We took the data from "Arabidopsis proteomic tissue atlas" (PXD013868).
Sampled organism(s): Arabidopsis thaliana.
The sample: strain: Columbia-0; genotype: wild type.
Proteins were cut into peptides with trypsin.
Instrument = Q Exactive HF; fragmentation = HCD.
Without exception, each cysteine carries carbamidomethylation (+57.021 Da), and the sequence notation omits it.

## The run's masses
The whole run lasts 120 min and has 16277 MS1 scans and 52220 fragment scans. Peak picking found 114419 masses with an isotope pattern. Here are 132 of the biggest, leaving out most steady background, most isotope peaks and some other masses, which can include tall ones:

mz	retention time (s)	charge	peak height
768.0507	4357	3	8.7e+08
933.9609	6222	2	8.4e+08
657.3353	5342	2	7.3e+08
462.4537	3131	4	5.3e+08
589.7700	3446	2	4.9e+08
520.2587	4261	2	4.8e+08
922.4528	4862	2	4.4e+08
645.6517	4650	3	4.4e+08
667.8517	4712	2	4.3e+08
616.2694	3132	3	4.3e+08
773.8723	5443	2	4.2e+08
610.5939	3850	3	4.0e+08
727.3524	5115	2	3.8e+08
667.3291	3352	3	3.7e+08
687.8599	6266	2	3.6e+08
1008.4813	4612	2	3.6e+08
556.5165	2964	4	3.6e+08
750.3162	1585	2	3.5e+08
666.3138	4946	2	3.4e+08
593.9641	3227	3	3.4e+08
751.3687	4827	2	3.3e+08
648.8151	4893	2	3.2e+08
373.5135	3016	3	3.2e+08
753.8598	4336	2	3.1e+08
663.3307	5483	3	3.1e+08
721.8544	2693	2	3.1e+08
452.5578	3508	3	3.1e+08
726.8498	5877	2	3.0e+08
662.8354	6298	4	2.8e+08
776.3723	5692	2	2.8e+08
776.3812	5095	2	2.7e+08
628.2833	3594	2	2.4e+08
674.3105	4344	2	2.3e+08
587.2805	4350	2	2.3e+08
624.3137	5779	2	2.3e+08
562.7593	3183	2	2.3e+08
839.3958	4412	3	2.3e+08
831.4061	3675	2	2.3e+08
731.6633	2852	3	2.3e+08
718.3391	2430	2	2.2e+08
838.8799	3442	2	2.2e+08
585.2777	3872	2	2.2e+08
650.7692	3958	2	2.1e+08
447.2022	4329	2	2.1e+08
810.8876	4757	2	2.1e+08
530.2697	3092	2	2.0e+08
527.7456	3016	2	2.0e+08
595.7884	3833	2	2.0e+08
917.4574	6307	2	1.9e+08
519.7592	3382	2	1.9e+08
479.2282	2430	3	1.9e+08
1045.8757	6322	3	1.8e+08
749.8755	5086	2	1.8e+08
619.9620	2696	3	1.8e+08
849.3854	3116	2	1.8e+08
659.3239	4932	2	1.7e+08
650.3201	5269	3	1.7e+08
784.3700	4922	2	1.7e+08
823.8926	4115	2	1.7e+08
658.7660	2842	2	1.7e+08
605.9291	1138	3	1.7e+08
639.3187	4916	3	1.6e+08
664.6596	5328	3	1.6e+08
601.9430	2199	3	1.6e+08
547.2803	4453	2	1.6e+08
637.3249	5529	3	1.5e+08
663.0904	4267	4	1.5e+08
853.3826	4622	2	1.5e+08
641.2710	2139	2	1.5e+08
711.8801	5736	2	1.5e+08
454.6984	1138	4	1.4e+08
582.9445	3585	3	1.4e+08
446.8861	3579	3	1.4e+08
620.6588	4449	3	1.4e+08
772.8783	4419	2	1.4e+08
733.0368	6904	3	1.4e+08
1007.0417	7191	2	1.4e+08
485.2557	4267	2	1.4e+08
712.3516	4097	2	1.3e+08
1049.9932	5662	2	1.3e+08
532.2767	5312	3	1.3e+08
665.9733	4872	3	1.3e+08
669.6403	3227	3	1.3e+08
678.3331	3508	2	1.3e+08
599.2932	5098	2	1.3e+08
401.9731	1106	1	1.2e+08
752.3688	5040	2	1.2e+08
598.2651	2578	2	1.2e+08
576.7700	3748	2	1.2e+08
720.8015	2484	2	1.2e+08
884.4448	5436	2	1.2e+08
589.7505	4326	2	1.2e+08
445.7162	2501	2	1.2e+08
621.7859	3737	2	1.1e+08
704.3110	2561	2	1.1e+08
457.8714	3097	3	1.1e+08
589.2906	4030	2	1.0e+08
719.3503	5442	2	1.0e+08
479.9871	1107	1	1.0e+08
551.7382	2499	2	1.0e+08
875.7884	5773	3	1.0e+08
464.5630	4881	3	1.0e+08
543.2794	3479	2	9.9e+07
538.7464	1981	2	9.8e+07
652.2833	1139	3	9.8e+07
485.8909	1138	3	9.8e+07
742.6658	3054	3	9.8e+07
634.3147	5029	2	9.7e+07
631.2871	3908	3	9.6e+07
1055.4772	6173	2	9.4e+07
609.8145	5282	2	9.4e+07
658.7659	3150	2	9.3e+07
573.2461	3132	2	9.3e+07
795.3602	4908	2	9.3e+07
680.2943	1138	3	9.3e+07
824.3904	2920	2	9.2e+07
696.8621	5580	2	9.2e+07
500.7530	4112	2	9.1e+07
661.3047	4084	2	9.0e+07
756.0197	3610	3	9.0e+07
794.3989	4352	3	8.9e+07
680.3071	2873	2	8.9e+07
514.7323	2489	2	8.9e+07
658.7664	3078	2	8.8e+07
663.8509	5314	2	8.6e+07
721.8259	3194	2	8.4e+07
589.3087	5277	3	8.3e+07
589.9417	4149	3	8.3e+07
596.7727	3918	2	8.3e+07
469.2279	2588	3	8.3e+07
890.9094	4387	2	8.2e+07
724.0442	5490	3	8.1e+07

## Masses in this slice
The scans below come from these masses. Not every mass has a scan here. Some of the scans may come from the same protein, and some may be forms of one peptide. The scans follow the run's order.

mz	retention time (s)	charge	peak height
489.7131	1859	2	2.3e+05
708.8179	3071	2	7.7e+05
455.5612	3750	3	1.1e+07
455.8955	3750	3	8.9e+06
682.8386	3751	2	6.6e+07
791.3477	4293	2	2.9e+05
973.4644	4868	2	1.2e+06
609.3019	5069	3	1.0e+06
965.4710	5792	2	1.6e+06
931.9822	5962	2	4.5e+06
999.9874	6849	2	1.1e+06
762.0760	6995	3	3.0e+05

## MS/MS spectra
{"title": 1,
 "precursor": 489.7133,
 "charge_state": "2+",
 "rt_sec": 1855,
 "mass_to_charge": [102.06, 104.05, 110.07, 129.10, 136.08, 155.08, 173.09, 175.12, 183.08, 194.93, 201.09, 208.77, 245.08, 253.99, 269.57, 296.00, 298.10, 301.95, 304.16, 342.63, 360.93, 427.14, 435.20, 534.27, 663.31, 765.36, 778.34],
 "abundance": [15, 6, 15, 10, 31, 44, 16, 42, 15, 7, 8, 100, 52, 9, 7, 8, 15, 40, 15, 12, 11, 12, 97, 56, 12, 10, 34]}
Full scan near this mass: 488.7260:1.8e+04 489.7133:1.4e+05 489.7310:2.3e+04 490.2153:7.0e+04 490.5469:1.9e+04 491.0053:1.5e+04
Assignments: 102.06 = a1; 104.05 = immonium M; 173.09 = a2; 175.12 = y1; 183.08 = b2-H2O; 201.09 = b2; 245.08 = internal DE; 298.10 = b3-H2O; 304.16 = y2; 427.14 = b4-H2O; 435.20 = y3; 534.27 = y4; 663.31 = y5; 778.34 = y6
Possible identities:
1) EADEVMER | near certain

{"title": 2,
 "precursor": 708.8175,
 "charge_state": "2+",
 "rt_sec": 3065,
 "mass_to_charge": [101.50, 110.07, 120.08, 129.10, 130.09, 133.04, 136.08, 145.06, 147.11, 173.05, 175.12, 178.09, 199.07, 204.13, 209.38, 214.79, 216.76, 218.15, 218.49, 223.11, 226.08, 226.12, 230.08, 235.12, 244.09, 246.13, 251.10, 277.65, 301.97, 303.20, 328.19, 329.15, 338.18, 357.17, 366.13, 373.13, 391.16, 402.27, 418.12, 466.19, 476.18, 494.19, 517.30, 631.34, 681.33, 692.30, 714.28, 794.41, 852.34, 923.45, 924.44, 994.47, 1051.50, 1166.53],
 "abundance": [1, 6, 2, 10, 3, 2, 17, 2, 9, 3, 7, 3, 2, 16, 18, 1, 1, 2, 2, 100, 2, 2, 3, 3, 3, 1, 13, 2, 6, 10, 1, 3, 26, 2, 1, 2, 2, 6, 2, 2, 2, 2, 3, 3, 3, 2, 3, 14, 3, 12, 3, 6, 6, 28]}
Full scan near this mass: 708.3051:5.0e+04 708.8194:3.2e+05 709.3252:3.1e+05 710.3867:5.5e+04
Assignments: 129.10 = y1-H2O; 130.09 = y1-NH3; 136.08 = immonium Y; 145.06 = internal N(+0.98)G-CO; 147.11 = y1; 173.05 = internal N(+0.98)G; 204.13 = y2; 223.11 = a2; 230.08 = internal ND; 244.09 = internal N(+0.98)GA; 251.10 = b2; 303.20 = y3; 329.15 = internal NDV; 366.13 = b3; 373.13 = internal N(+0.98)GAE; 402.27 = y4; 476.18 = b5-H2O; 494.19 = b5; 517.30 = y5; 631.34 = y6; 794.41 = y7; 923.45 = y8; 994.47 = y9; 1051.50 = y10; 1166.53 = y11
Possible identities:
1) SYN(+0.98)GAEYNDVVGK | near certain

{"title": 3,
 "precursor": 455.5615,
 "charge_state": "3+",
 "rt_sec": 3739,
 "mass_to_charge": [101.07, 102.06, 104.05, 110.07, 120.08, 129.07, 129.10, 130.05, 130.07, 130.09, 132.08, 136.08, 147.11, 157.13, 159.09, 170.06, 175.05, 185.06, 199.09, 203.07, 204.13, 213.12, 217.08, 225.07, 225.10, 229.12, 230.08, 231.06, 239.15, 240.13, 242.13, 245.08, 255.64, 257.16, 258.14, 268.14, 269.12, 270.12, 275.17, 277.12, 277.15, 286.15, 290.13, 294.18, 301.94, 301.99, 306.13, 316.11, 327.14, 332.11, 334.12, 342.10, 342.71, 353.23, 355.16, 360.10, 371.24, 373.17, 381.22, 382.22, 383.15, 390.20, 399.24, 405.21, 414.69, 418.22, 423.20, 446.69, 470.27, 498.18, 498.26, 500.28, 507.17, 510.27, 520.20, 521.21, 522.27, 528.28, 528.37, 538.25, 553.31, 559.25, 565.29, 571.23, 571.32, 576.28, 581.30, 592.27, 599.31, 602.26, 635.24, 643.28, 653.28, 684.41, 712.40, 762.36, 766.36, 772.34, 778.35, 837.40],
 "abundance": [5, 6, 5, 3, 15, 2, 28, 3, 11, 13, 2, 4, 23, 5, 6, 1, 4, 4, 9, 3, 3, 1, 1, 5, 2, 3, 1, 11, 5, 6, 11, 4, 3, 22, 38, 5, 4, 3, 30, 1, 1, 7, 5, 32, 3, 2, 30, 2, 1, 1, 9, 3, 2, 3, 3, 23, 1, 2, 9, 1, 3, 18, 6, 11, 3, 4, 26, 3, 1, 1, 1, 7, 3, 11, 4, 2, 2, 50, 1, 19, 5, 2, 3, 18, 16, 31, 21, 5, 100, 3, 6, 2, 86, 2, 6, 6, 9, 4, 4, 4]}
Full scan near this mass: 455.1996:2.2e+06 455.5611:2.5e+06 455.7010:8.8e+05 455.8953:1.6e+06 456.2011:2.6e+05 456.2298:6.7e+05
Assignments: 102.06 = a1; 120.08 = immonium F; 129.10 = y1-H2O; 130.09 = y1-NH3; 147.11 = y1; 203.07 = internal DD-CO; 217.08 = internal DE-CO; 229.12 = internal ID; 231.06 = internal DD; 245.08 = internal DE; 255.64 = b4-H2O++; 268.14 = b2-H2O; 269.12 = b2-NH3; 277.12 = internal EF; 277.15 = y2-NH3; 286.15 = b2; 294.18 = y2; 327.14 = y5++; 342.10 = internal DDE-H2O; 360.10 = internal DDE; 371.24 = a3; 381.22 = b3-H2O; 399.24 = b3; 405.21 = y3-H2O; 470.27 = internal RLEA; 500.28 = a4; 507.17 = internal DDEF; 510.27 = b4-H2O; 528.28 = b4; 538.25 = y4; 571.32 = a5; 581.30 = b5-H2O; 599.31 = b5; 653.28 = y5; 684.41 = a6; 712.40 = b6; 766.36 = y6; 837.40 = y7
Possible identities:
1) ERLEAIDDEFK | near certain

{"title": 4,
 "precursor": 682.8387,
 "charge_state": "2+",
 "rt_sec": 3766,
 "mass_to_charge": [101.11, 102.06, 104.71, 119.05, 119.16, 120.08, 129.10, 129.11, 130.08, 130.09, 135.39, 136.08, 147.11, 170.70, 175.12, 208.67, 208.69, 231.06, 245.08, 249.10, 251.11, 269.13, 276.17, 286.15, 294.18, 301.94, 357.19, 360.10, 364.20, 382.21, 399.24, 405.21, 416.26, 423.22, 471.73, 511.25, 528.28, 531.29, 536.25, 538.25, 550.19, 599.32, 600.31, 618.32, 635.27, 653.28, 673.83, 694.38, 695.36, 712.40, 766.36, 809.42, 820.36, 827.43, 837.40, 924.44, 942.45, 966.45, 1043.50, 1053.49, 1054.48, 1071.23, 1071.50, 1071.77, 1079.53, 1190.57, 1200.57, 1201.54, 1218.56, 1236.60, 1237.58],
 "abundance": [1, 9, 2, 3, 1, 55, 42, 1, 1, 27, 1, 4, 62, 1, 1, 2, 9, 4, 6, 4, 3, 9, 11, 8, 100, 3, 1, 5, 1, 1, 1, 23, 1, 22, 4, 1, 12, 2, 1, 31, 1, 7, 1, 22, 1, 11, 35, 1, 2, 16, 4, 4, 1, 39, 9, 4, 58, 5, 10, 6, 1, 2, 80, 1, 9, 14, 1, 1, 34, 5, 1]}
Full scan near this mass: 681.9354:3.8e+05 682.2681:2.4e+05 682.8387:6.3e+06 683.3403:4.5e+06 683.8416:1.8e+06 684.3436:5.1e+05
Same neutral mass as scan 3, in a different charge state and at about the same time. Recurring here: scan 3's b5, b6, y1, y2, y4, y5, y6 and y7.
Assignments: 101.11 = immonium K; 102.06 = a1; 120.08 = immonium F; 129.10 = y1-H2O; 129.11 = immonium R; 130.09 = y1-NH3; 147.11 = y1; 231.06 = internal DD; 245.08 = internal DE; 269.13 = b2-NH3; 276.17 = y2-H2O; 286.15 = b2; 294.18 = y2; 360.10 = internal DDE; 382.21 = b3-NH3; 399.24 = b3; 405.21 = y3-H2O; 423.22 = y3; 471.73 = b8++; 511.25 = b4-NH3; 528.28 = b4; 536.25 = b9++; 538.25 = y4; 599.32 = b5; 618.32 = y10++; 635.27 = y5-H2O; 653.28 = y5; 673.83 = precursor-H2O++; 712.40 = b6; 766.36 = y6; 809.42 = b7-H2O; 827.43 = b7; 837.40 = y7; 924.44 = b8-H2O; 942.45 = b8; 966.45 = y8; 1043.50 = a9; 1053.49 = b9-H2O; 1071.50 = b9; 1079.53 = y9; 1190.57 = a10; 1201.54 = b10-NH3; 1218.56 = b10
Possible identities:
1) ERLEAIDDEFK | near certain

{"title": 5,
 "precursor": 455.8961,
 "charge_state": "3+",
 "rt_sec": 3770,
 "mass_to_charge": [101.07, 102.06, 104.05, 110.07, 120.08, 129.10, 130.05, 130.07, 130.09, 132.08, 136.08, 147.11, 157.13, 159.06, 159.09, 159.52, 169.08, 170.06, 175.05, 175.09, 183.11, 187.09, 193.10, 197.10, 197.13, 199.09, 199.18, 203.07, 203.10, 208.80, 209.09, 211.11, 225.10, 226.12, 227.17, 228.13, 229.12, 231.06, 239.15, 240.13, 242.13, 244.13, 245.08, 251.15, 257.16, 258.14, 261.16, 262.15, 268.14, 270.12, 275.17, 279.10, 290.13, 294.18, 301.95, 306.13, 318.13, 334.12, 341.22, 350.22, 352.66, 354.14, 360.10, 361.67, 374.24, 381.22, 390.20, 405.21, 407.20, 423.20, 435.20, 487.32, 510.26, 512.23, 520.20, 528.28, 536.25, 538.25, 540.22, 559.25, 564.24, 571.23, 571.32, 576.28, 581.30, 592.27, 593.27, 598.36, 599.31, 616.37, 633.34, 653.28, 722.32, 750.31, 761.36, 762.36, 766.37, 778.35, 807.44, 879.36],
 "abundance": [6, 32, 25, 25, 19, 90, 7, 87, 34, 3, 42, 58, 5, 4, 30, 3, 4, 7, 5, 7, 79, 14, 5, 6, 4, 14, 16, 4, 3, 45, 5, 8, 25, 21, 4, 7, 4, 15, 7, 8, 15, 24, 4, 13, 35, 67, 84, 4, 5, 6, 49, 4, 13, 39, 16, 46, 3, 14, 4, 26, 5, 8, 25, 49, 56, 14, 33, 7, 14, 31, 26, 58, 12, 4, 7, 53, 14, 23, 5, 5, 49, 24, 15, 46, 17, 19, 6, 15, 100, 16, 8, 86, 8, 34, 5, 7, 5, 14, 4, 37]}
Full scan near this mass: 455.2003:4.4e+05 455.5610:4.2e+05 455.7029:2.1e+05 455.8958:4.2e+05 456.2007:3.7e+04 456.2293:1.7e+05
Assignments: 102.06 = a1; 120.08 = immonium F; 129.10 = y1-H2O; 130.09 = y1-NH3; 147.11 = y1; 268.14 = b2-H2O; 294.18 = y2; 360.10 = internal DDE; 381.22 = b3-H2O; 405.21 = y3-H2O; 510.26 = b4-H2O; 528.28 = b4; 536.25 = b9++; 538.25 = y4; 571.32 = a5; 581.30 = b5-H2O; 599.31 = b5; 653.28 = y5; 766.37 = y6
Possible identities:
1) ERLEAIDDEFK via the M+1 peak | near certain

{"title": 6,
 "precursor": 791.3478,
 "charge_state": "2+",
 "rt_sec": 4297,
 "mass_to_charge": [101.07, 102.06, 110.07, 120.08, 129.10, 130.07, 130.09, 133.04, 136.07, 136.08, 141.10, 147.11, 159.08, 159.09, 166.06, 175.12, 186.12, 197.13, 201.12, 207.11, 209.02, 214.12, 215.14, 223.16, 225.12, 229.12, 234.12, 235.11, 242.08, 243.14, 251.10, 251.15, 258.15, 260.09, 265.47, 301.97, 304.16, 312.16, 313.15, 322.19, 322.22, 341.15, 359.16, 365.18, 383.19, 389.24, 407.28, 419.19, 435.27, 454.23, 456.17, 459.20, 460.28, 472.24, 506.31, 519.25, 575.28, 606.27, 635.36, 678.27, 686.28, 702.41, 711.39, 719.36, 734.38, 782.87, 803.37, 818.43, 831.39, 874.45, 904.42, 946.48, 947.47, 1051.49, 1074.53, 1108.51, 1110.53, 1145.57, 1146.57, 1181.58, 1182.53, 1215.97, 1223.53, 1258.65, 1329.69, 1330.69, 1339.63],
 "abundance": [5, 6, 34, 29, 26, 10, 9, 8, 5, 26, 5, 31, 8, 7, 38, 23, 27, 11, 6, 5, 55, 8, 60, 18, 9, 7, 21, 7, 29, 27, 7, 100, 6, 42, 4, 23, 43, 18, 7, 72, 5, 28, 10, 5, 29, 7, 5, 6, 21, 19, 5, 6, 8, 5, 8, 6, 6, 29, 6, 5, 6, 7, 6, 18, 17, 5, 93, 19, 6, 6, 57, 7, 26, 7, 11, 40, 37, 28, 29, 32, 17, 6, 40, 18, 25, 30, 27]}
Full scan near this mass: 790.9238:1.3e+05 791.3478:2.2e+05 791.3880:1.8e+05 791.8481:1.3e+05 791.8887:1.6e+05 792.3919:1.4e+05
Assignments: 102.06 = immonium E; 120.08 = immonium F; 175.12 = y1; 242.08 = b3-H2O; 260.09 = b3; 304.16 = y2; 341.15 = b4-H2O; 359.16 = b4; 419.19 = y3; 456.17 = b5-H2O; 575.28 = y5; 678.27 = b7; 803.37 = y7; 904.42 = y8; 1051.49 = y9; 1108.51 = y10; 1223.53 = y11
Possible identities:
1) DGSVDGFTPMGVDER | near certain
Probably mixed in: IHALAEAGDIEALEK (2+, m/z 790.42): 147.11 = y1; 251.15 = b2; 322.19 = b3; 389.24 = y3; 435.27 = b4; 460.28 = y4; 702.41 = y6; 874.45 = y8; 1074.53 = y10; 1145.57 = y11; 1258.65 = y12; 1329.69 = y13

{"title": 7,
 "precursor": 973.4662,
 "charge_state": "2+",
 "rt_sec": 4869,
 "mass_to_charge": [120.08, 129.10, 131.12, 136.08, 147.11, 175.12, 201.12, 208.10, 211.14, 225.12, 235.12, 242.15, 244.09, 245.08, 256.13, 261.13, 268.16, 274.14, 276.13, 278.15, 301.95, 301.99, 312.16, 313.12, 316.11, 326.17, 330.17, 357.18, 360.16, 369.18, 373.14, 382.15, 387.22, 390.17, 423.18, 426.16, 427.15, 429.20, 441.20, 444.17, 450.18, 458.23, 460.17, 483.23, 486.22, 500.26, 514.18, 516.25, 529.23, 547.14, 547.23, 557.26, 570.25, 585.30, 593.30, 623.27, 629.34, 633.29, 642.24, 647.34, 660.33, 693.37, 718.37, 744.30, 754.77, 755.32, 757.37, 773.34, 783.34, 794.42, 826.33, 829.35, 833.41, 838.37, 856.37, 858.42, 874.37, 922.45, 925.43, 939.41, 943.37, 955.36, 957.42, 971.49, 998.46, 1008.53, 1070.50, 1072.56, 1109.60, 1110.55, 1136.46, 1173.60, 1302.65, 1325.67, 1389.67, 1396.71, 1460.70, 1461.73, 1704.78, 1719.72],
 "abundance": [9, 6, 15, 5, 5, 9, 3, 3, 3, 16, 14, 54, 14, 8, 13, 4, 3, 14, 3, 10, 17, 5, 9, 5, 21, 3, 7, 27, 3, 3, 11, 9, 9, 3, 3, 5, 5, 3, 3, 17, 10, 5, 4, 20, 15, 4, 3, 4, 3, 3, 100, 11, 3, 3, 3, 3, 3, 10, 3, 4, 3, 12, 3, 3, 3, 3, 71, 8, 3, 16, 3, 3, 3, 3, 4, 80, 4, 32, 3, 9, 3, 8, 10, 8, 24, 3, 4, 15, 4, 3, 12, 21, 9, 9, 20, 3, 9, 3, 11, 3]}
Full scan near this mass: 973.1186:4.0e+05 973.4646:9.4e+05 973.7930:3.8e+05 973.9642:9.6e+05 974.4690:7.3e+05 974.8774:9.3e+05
Assignments: 120.08 = immonium F; 211.14 = internal PL; 225.12 = b2-NH3; 235.12 = internal PH; 242.15 = b2; 244.09 = internal QD; 245.08 = internal DE; 313.12 = y2; 316.11 = internal DEA; 357.18 = b3; 373.14 = internal QDE; 382.15 = internal PHM(+15.99); 444.17 = internal QDEA; 450.18 = y3; 458.23 = a4; 483.23 = y4-CH4SO; 486.22 = b4; 547.23 = y4; 557.26 = b5; 660.33 = y5; 693.37 = y6-CH4SO; 755.32 = b7-H2O; 757.37 = y6; 773.34 = b7; 794.42 = y7-CH4SO; 856.37 = b8-H2O; 858.42 = y7; 874.37 = b8; 957.42 = b9-H2O; 971.49 = y8; 1070.50 = b10-H2O; 1072.56 = y9; 1109.60 = y10-CH4SO; 1173.60 = y10; 1302.65 = y11; 1325.67 = y12-CH4SO; 1389.67 = y12; 1396.71 = y13-CH4SO; 1460.70 = y13; 1704.78 = y15
Possible identities:
1) IQDEASETTITPLPHM(+15.99)F | near certain

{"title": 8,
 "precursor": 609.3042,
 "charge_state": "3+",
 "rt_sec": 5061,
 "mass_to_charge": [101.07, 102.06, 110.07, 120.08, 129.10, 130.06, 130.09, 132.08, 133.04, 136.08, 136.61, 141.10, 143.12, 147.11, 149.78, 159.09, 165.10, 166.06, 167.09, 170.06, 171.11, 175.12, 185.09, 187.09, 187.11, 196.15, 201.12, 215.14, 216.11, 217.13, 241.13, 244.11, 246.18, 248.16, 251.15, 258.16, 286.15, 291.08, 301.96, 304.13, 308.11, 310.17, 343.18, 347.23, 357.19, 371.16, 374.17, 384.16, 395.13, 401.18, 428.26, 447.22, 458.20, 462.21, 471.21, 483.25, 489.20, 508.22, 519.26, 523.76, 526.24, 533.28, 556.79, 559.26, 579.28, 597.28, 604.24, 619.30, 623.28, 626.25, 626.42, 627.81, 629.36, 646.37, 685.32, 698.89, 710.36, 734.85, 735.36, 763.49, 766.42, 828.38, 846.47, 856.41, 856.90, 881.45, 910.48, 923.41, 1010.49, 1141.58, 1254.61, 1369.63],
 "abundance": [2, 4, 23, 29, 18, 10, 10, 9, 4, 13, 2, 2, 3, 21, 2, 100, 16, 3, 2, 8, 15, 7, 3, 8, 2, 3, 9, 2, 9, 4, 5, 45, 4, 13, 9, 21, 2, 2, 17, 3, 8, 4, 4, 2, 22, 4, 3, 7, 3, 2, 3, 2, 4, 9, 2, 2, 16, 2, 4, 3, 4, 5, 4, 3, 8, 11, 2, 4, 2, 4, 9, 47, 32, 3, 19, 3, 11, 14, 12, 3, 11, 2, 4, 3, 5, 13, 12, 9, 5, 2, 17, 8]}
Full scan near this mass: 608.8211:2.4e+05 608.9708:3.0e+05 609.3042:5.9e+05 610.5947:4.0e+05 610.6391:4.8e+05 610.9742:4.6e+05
Assignments: 101.07 = immonium Q; 102.06 = immonium E; 110.07 = immonium H; 120.08 = immonium F; 129.10 = y1-H2O; 130.09 = y1-NH3; 143.12 = a2; 147.11 = y1; 159.09 = immonium W; 171.11 = b2; 201.12 = internal VT; 216.11 = internal GW-CO; 244.11 = internal GW; 248.16 = y2; 258.16 = internal WV-CO; 286.15 = internal WV; 343.18 = internal GWV; 347.23 = y3; 357.19 = b3; 374.17 = internal PFE; 483.25 = internal PGQVT; 489.20 = internal DPFE; 579.28 = y10++; 619.30 = y11-NH3++; 627.81 = y11++; 629.36 = y6; 685.32 = y12++; 766.42 = y7; 856.41 = y15++; 856.90 = y15++ iso1; 881.45 = y8; 1010.49 = y9; 1254.61 = y11; 1369.63 = y12
Possible identities:
1) IGWVDPFEDHPGQVTK via the M+1 peak | near certain

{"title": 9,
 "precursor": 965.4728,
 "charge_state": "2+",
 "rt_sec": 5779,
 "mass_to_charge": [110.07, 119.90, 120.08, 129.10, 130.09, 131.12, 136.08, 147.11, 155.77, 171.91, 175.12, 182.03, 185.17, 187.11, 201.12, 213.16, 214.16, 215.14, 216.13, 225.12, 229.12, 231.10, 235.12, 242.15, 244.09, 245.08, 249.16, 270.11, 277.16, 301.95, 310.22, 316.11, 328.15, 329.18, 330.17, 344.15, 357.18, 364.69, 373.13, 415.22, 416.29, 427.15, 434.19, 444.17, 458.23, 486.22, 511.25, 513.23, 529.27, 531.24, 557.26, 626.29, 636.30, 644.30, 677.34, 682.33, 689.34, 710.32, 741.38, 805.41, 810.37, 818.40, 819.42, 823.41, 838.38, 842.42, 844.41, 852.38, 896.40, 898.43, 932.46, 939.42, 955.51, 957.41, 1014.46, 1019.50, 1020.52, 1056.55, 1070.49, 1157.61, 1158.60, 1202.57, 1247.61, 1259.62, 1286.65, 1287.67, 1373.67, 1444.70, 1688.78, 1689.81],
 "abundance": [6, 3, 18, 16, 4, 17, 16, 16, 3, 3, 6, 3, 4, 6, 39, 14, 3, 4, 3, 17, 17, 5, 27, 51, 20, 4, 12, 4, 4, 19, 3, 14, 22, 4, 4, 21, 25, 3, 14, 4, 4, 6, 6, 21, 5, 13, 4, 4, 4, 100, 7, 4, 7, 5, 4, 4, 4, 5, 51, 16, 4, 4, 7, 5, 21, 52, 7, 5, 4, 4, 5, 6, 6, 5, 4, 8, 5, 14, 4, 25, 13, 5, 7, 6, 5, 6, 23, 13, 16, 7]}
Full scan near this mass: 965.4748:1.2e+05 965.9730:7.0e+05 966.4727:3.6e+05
Against scan 7, this peptide measures about 15.99 Da lighter. The peaks in common include scan 7's b2, b3, b4 and b5. Moved by the same mass: that scan's y3 to 434.19, y4 to 531.24, y6 to 741.38, y7 to 842.42, y8 to 955.51.
Assignments: 110.07 = immonium H; 120.08 = immonium F; 214.16 = a2; 215.14 = internal TI; 225.12 = b2-NH3; 231.10 = internal ET; 235.12 = internal PH; 242.15 = b2; 244.09 = internal QD; 245.08 = internal DE; 316.11 = internal DEA; 329.18 = a3; 357.18 = b3; 373.13 = internal QDE; 434.19 = y3; 444.17 = internal QDEA; 458.23 = a4; 486.22 = b4; 513.23 = y4-H2O; 531.24 = y4; 557.26 = b5; 741.38 = y6; 842.42 = y7; 955.51 = y8; 957.41 = b9-H2O; 1056.55 = y9; 1070.49 = b10-H2O; 1286.65 = y11; 1373.67 = y12; 1444.70 = y13; 1688.78 = y15
Possible identities:
1) IQDEASETTITPLPHMF | near certain

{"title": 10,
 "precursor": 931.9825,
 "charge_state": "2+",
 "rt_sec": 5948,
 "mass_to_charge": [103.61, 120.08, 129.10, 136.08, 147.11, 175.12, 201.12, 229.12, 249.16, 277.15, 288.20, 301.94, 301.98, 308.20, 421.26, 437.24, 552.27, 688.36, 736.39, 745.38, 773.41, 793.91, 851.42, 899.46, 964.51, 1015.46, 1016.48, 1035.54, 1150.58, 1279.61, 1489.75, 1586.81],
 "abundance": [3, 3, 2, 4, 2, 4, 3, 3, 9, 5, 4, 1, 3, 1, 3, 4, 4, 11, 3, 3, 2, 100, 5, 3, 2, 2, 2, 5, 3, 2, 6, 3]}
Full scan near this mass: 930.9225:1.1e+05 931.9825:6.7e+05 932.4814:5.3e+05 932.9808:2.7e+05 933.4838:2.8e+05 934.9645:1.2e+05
Assignments: 136.08 = immonium Y; 175.12 = y1; 249.16 = a2; 277.15 = b2; 288.20 = y2; 308.20 = internal LPP; 437.24 = internal PPLE; 552.27 = internal PPLED; 688.36 = y6; 745.38 = y13++; 793.91 = y14++; 851.42 = y7; 899.46 = b8; 964.51 = y8; 1035.54 = y9; 1150.58 = y10; 1279.61 = y11; 1489.75 = y13; 1586.81 = y14
Possible identities:
1) YLPPLEDALYPSSELR | near certain

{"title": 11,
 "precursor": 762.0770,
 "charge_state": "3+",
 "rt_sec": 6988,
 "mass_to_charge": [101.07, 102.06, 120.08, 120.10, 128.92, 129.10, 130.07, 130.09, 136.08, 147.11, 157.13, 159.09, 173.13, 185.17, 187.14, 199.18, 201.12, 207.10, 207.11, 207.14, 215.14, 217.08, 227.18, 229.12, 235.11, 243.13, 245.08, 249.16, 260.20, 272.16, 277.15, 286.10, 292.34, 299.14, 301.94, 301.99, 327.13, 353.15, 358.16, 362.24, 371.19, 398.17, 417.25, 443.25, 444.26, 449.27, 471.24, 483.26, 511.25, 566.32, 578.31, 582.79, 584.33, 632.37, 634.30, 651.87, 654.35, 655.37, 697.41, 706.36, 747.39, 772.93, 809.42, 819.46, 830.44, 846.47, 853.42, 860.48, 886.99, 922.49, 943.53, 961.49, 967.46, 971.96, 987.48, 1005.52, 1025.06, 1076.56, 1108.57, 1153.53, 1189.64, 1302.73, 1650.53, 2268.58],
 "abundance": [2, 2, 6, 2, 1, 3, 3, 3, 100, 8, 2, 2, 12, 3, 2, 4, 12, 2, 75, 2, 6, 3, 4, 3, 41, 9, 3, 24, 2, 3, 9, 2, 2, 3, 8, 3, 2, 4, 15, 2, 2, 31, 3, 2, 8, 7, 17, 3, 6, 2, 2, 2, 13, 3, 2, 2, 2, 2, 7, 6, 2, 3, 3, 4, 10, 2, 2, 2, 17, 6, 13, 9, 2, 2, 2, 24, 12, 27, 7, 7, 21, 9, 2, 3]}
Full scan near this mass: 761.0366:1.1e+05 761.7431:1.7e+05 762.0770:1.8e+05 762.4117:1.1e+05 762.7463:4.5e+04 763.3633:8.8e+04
Assignments: 101.07 = immonium Q; 102.06 = immonium E; 129.10 = y1-H2O; 130.09 = y1-NH3; 136.08 = immonium Y; 147.11 = y1; 199.18 = internal IL-CO; 201.12 = internal LD-CO; 207.11 = a2; 215.14 = internal EL-CO; 217.08 = internal ES; 227.18 = internal IL; 229.12 = internal LD; 235.11 = b2; 243.13 = internal EL; 245.08 = internal DE; 249.16 = internal YI-CO; 277.15 = internal YI; 299.14 = internal YY-CO; 327.13 = internal YY; 358.16 = internal LDE; 362.24 = y3; 371.19 = internal ELQ; 398.17 = b3; 449.27 = y4; 471.24 = internal ILDE; 483.26 = a4; 511.25 = b4; 578.31 = y5; 651.87 = y12++; 772.93 = y14++; 819.46 = y7; 830.44 = y15++; 886.99 = y16++; 943.53 = y17++; 1005.52 = y9; 1025.06 = y18++; 1076.56 = y10; 1189.64 = y11; 1302.73 = y12
Possible identities:
1) AYYILDELLIAGELQESSKK via the M+1 peak | near certain

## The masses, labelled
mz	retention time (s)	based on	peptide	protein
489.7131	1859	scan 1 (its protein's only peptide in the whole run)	EADEVMER	Similarity to glucose inhibited division protein B (Q9FGA0) (rests on one peptide)
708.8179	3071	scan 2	SYN(+0.98)GAEYNDVVGK	FPA
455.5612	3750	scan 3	ERLEAIDDEFK	SDH2-1 (or a close relative)
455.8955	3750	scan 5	ERLEAIDDEFK via the M+1 peak	SDH2-1 (or a close relative)
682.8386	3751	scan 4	ERLEAIDDEFK	SDH2-1 (or a close relative)
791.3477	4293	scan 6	DGSVDGFTPMGVDER	FPA
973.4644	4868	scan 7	IQDEASETTITPLPHM(+15.99)F	SDH2-1
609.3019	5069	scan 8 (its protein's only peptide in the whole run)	IGWVDPFEDHPGQVTK via the M+1 peak	TBL35 (rests on one peptide)
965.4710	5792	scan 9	IQDEASETTITPLPHMF	SDH2-1
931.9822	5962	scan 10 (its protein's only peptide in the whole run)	YLPPLEDALYPSSELR	At1g71790 (rests on one peptide)
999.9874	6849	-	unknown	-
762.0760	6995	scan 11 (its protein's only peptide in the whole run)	AYYILDELLIAGELQESSKK via the M+1 peak	AAP19-2 (or a close relative) (rests on one peptide)

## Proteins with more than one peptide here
- Scans 2 and 6: 2 peptides of Flowering time control protein FPA (FPA, Q8LPQ9). These scans cover residues 333-345 and 405-419 of its 901 residues.
- Scans 3, 4, 5, 7 and 9: 2 peptides of Succinate dehydrogenase [ubiquinone] iron-sulfur subunit 1, mitochondrial (SDH2-1, Q8LBZ7). These scans cover residues 126-142 and 237-247 of its 279 residues. 1 of the peptides could also come from a close relative.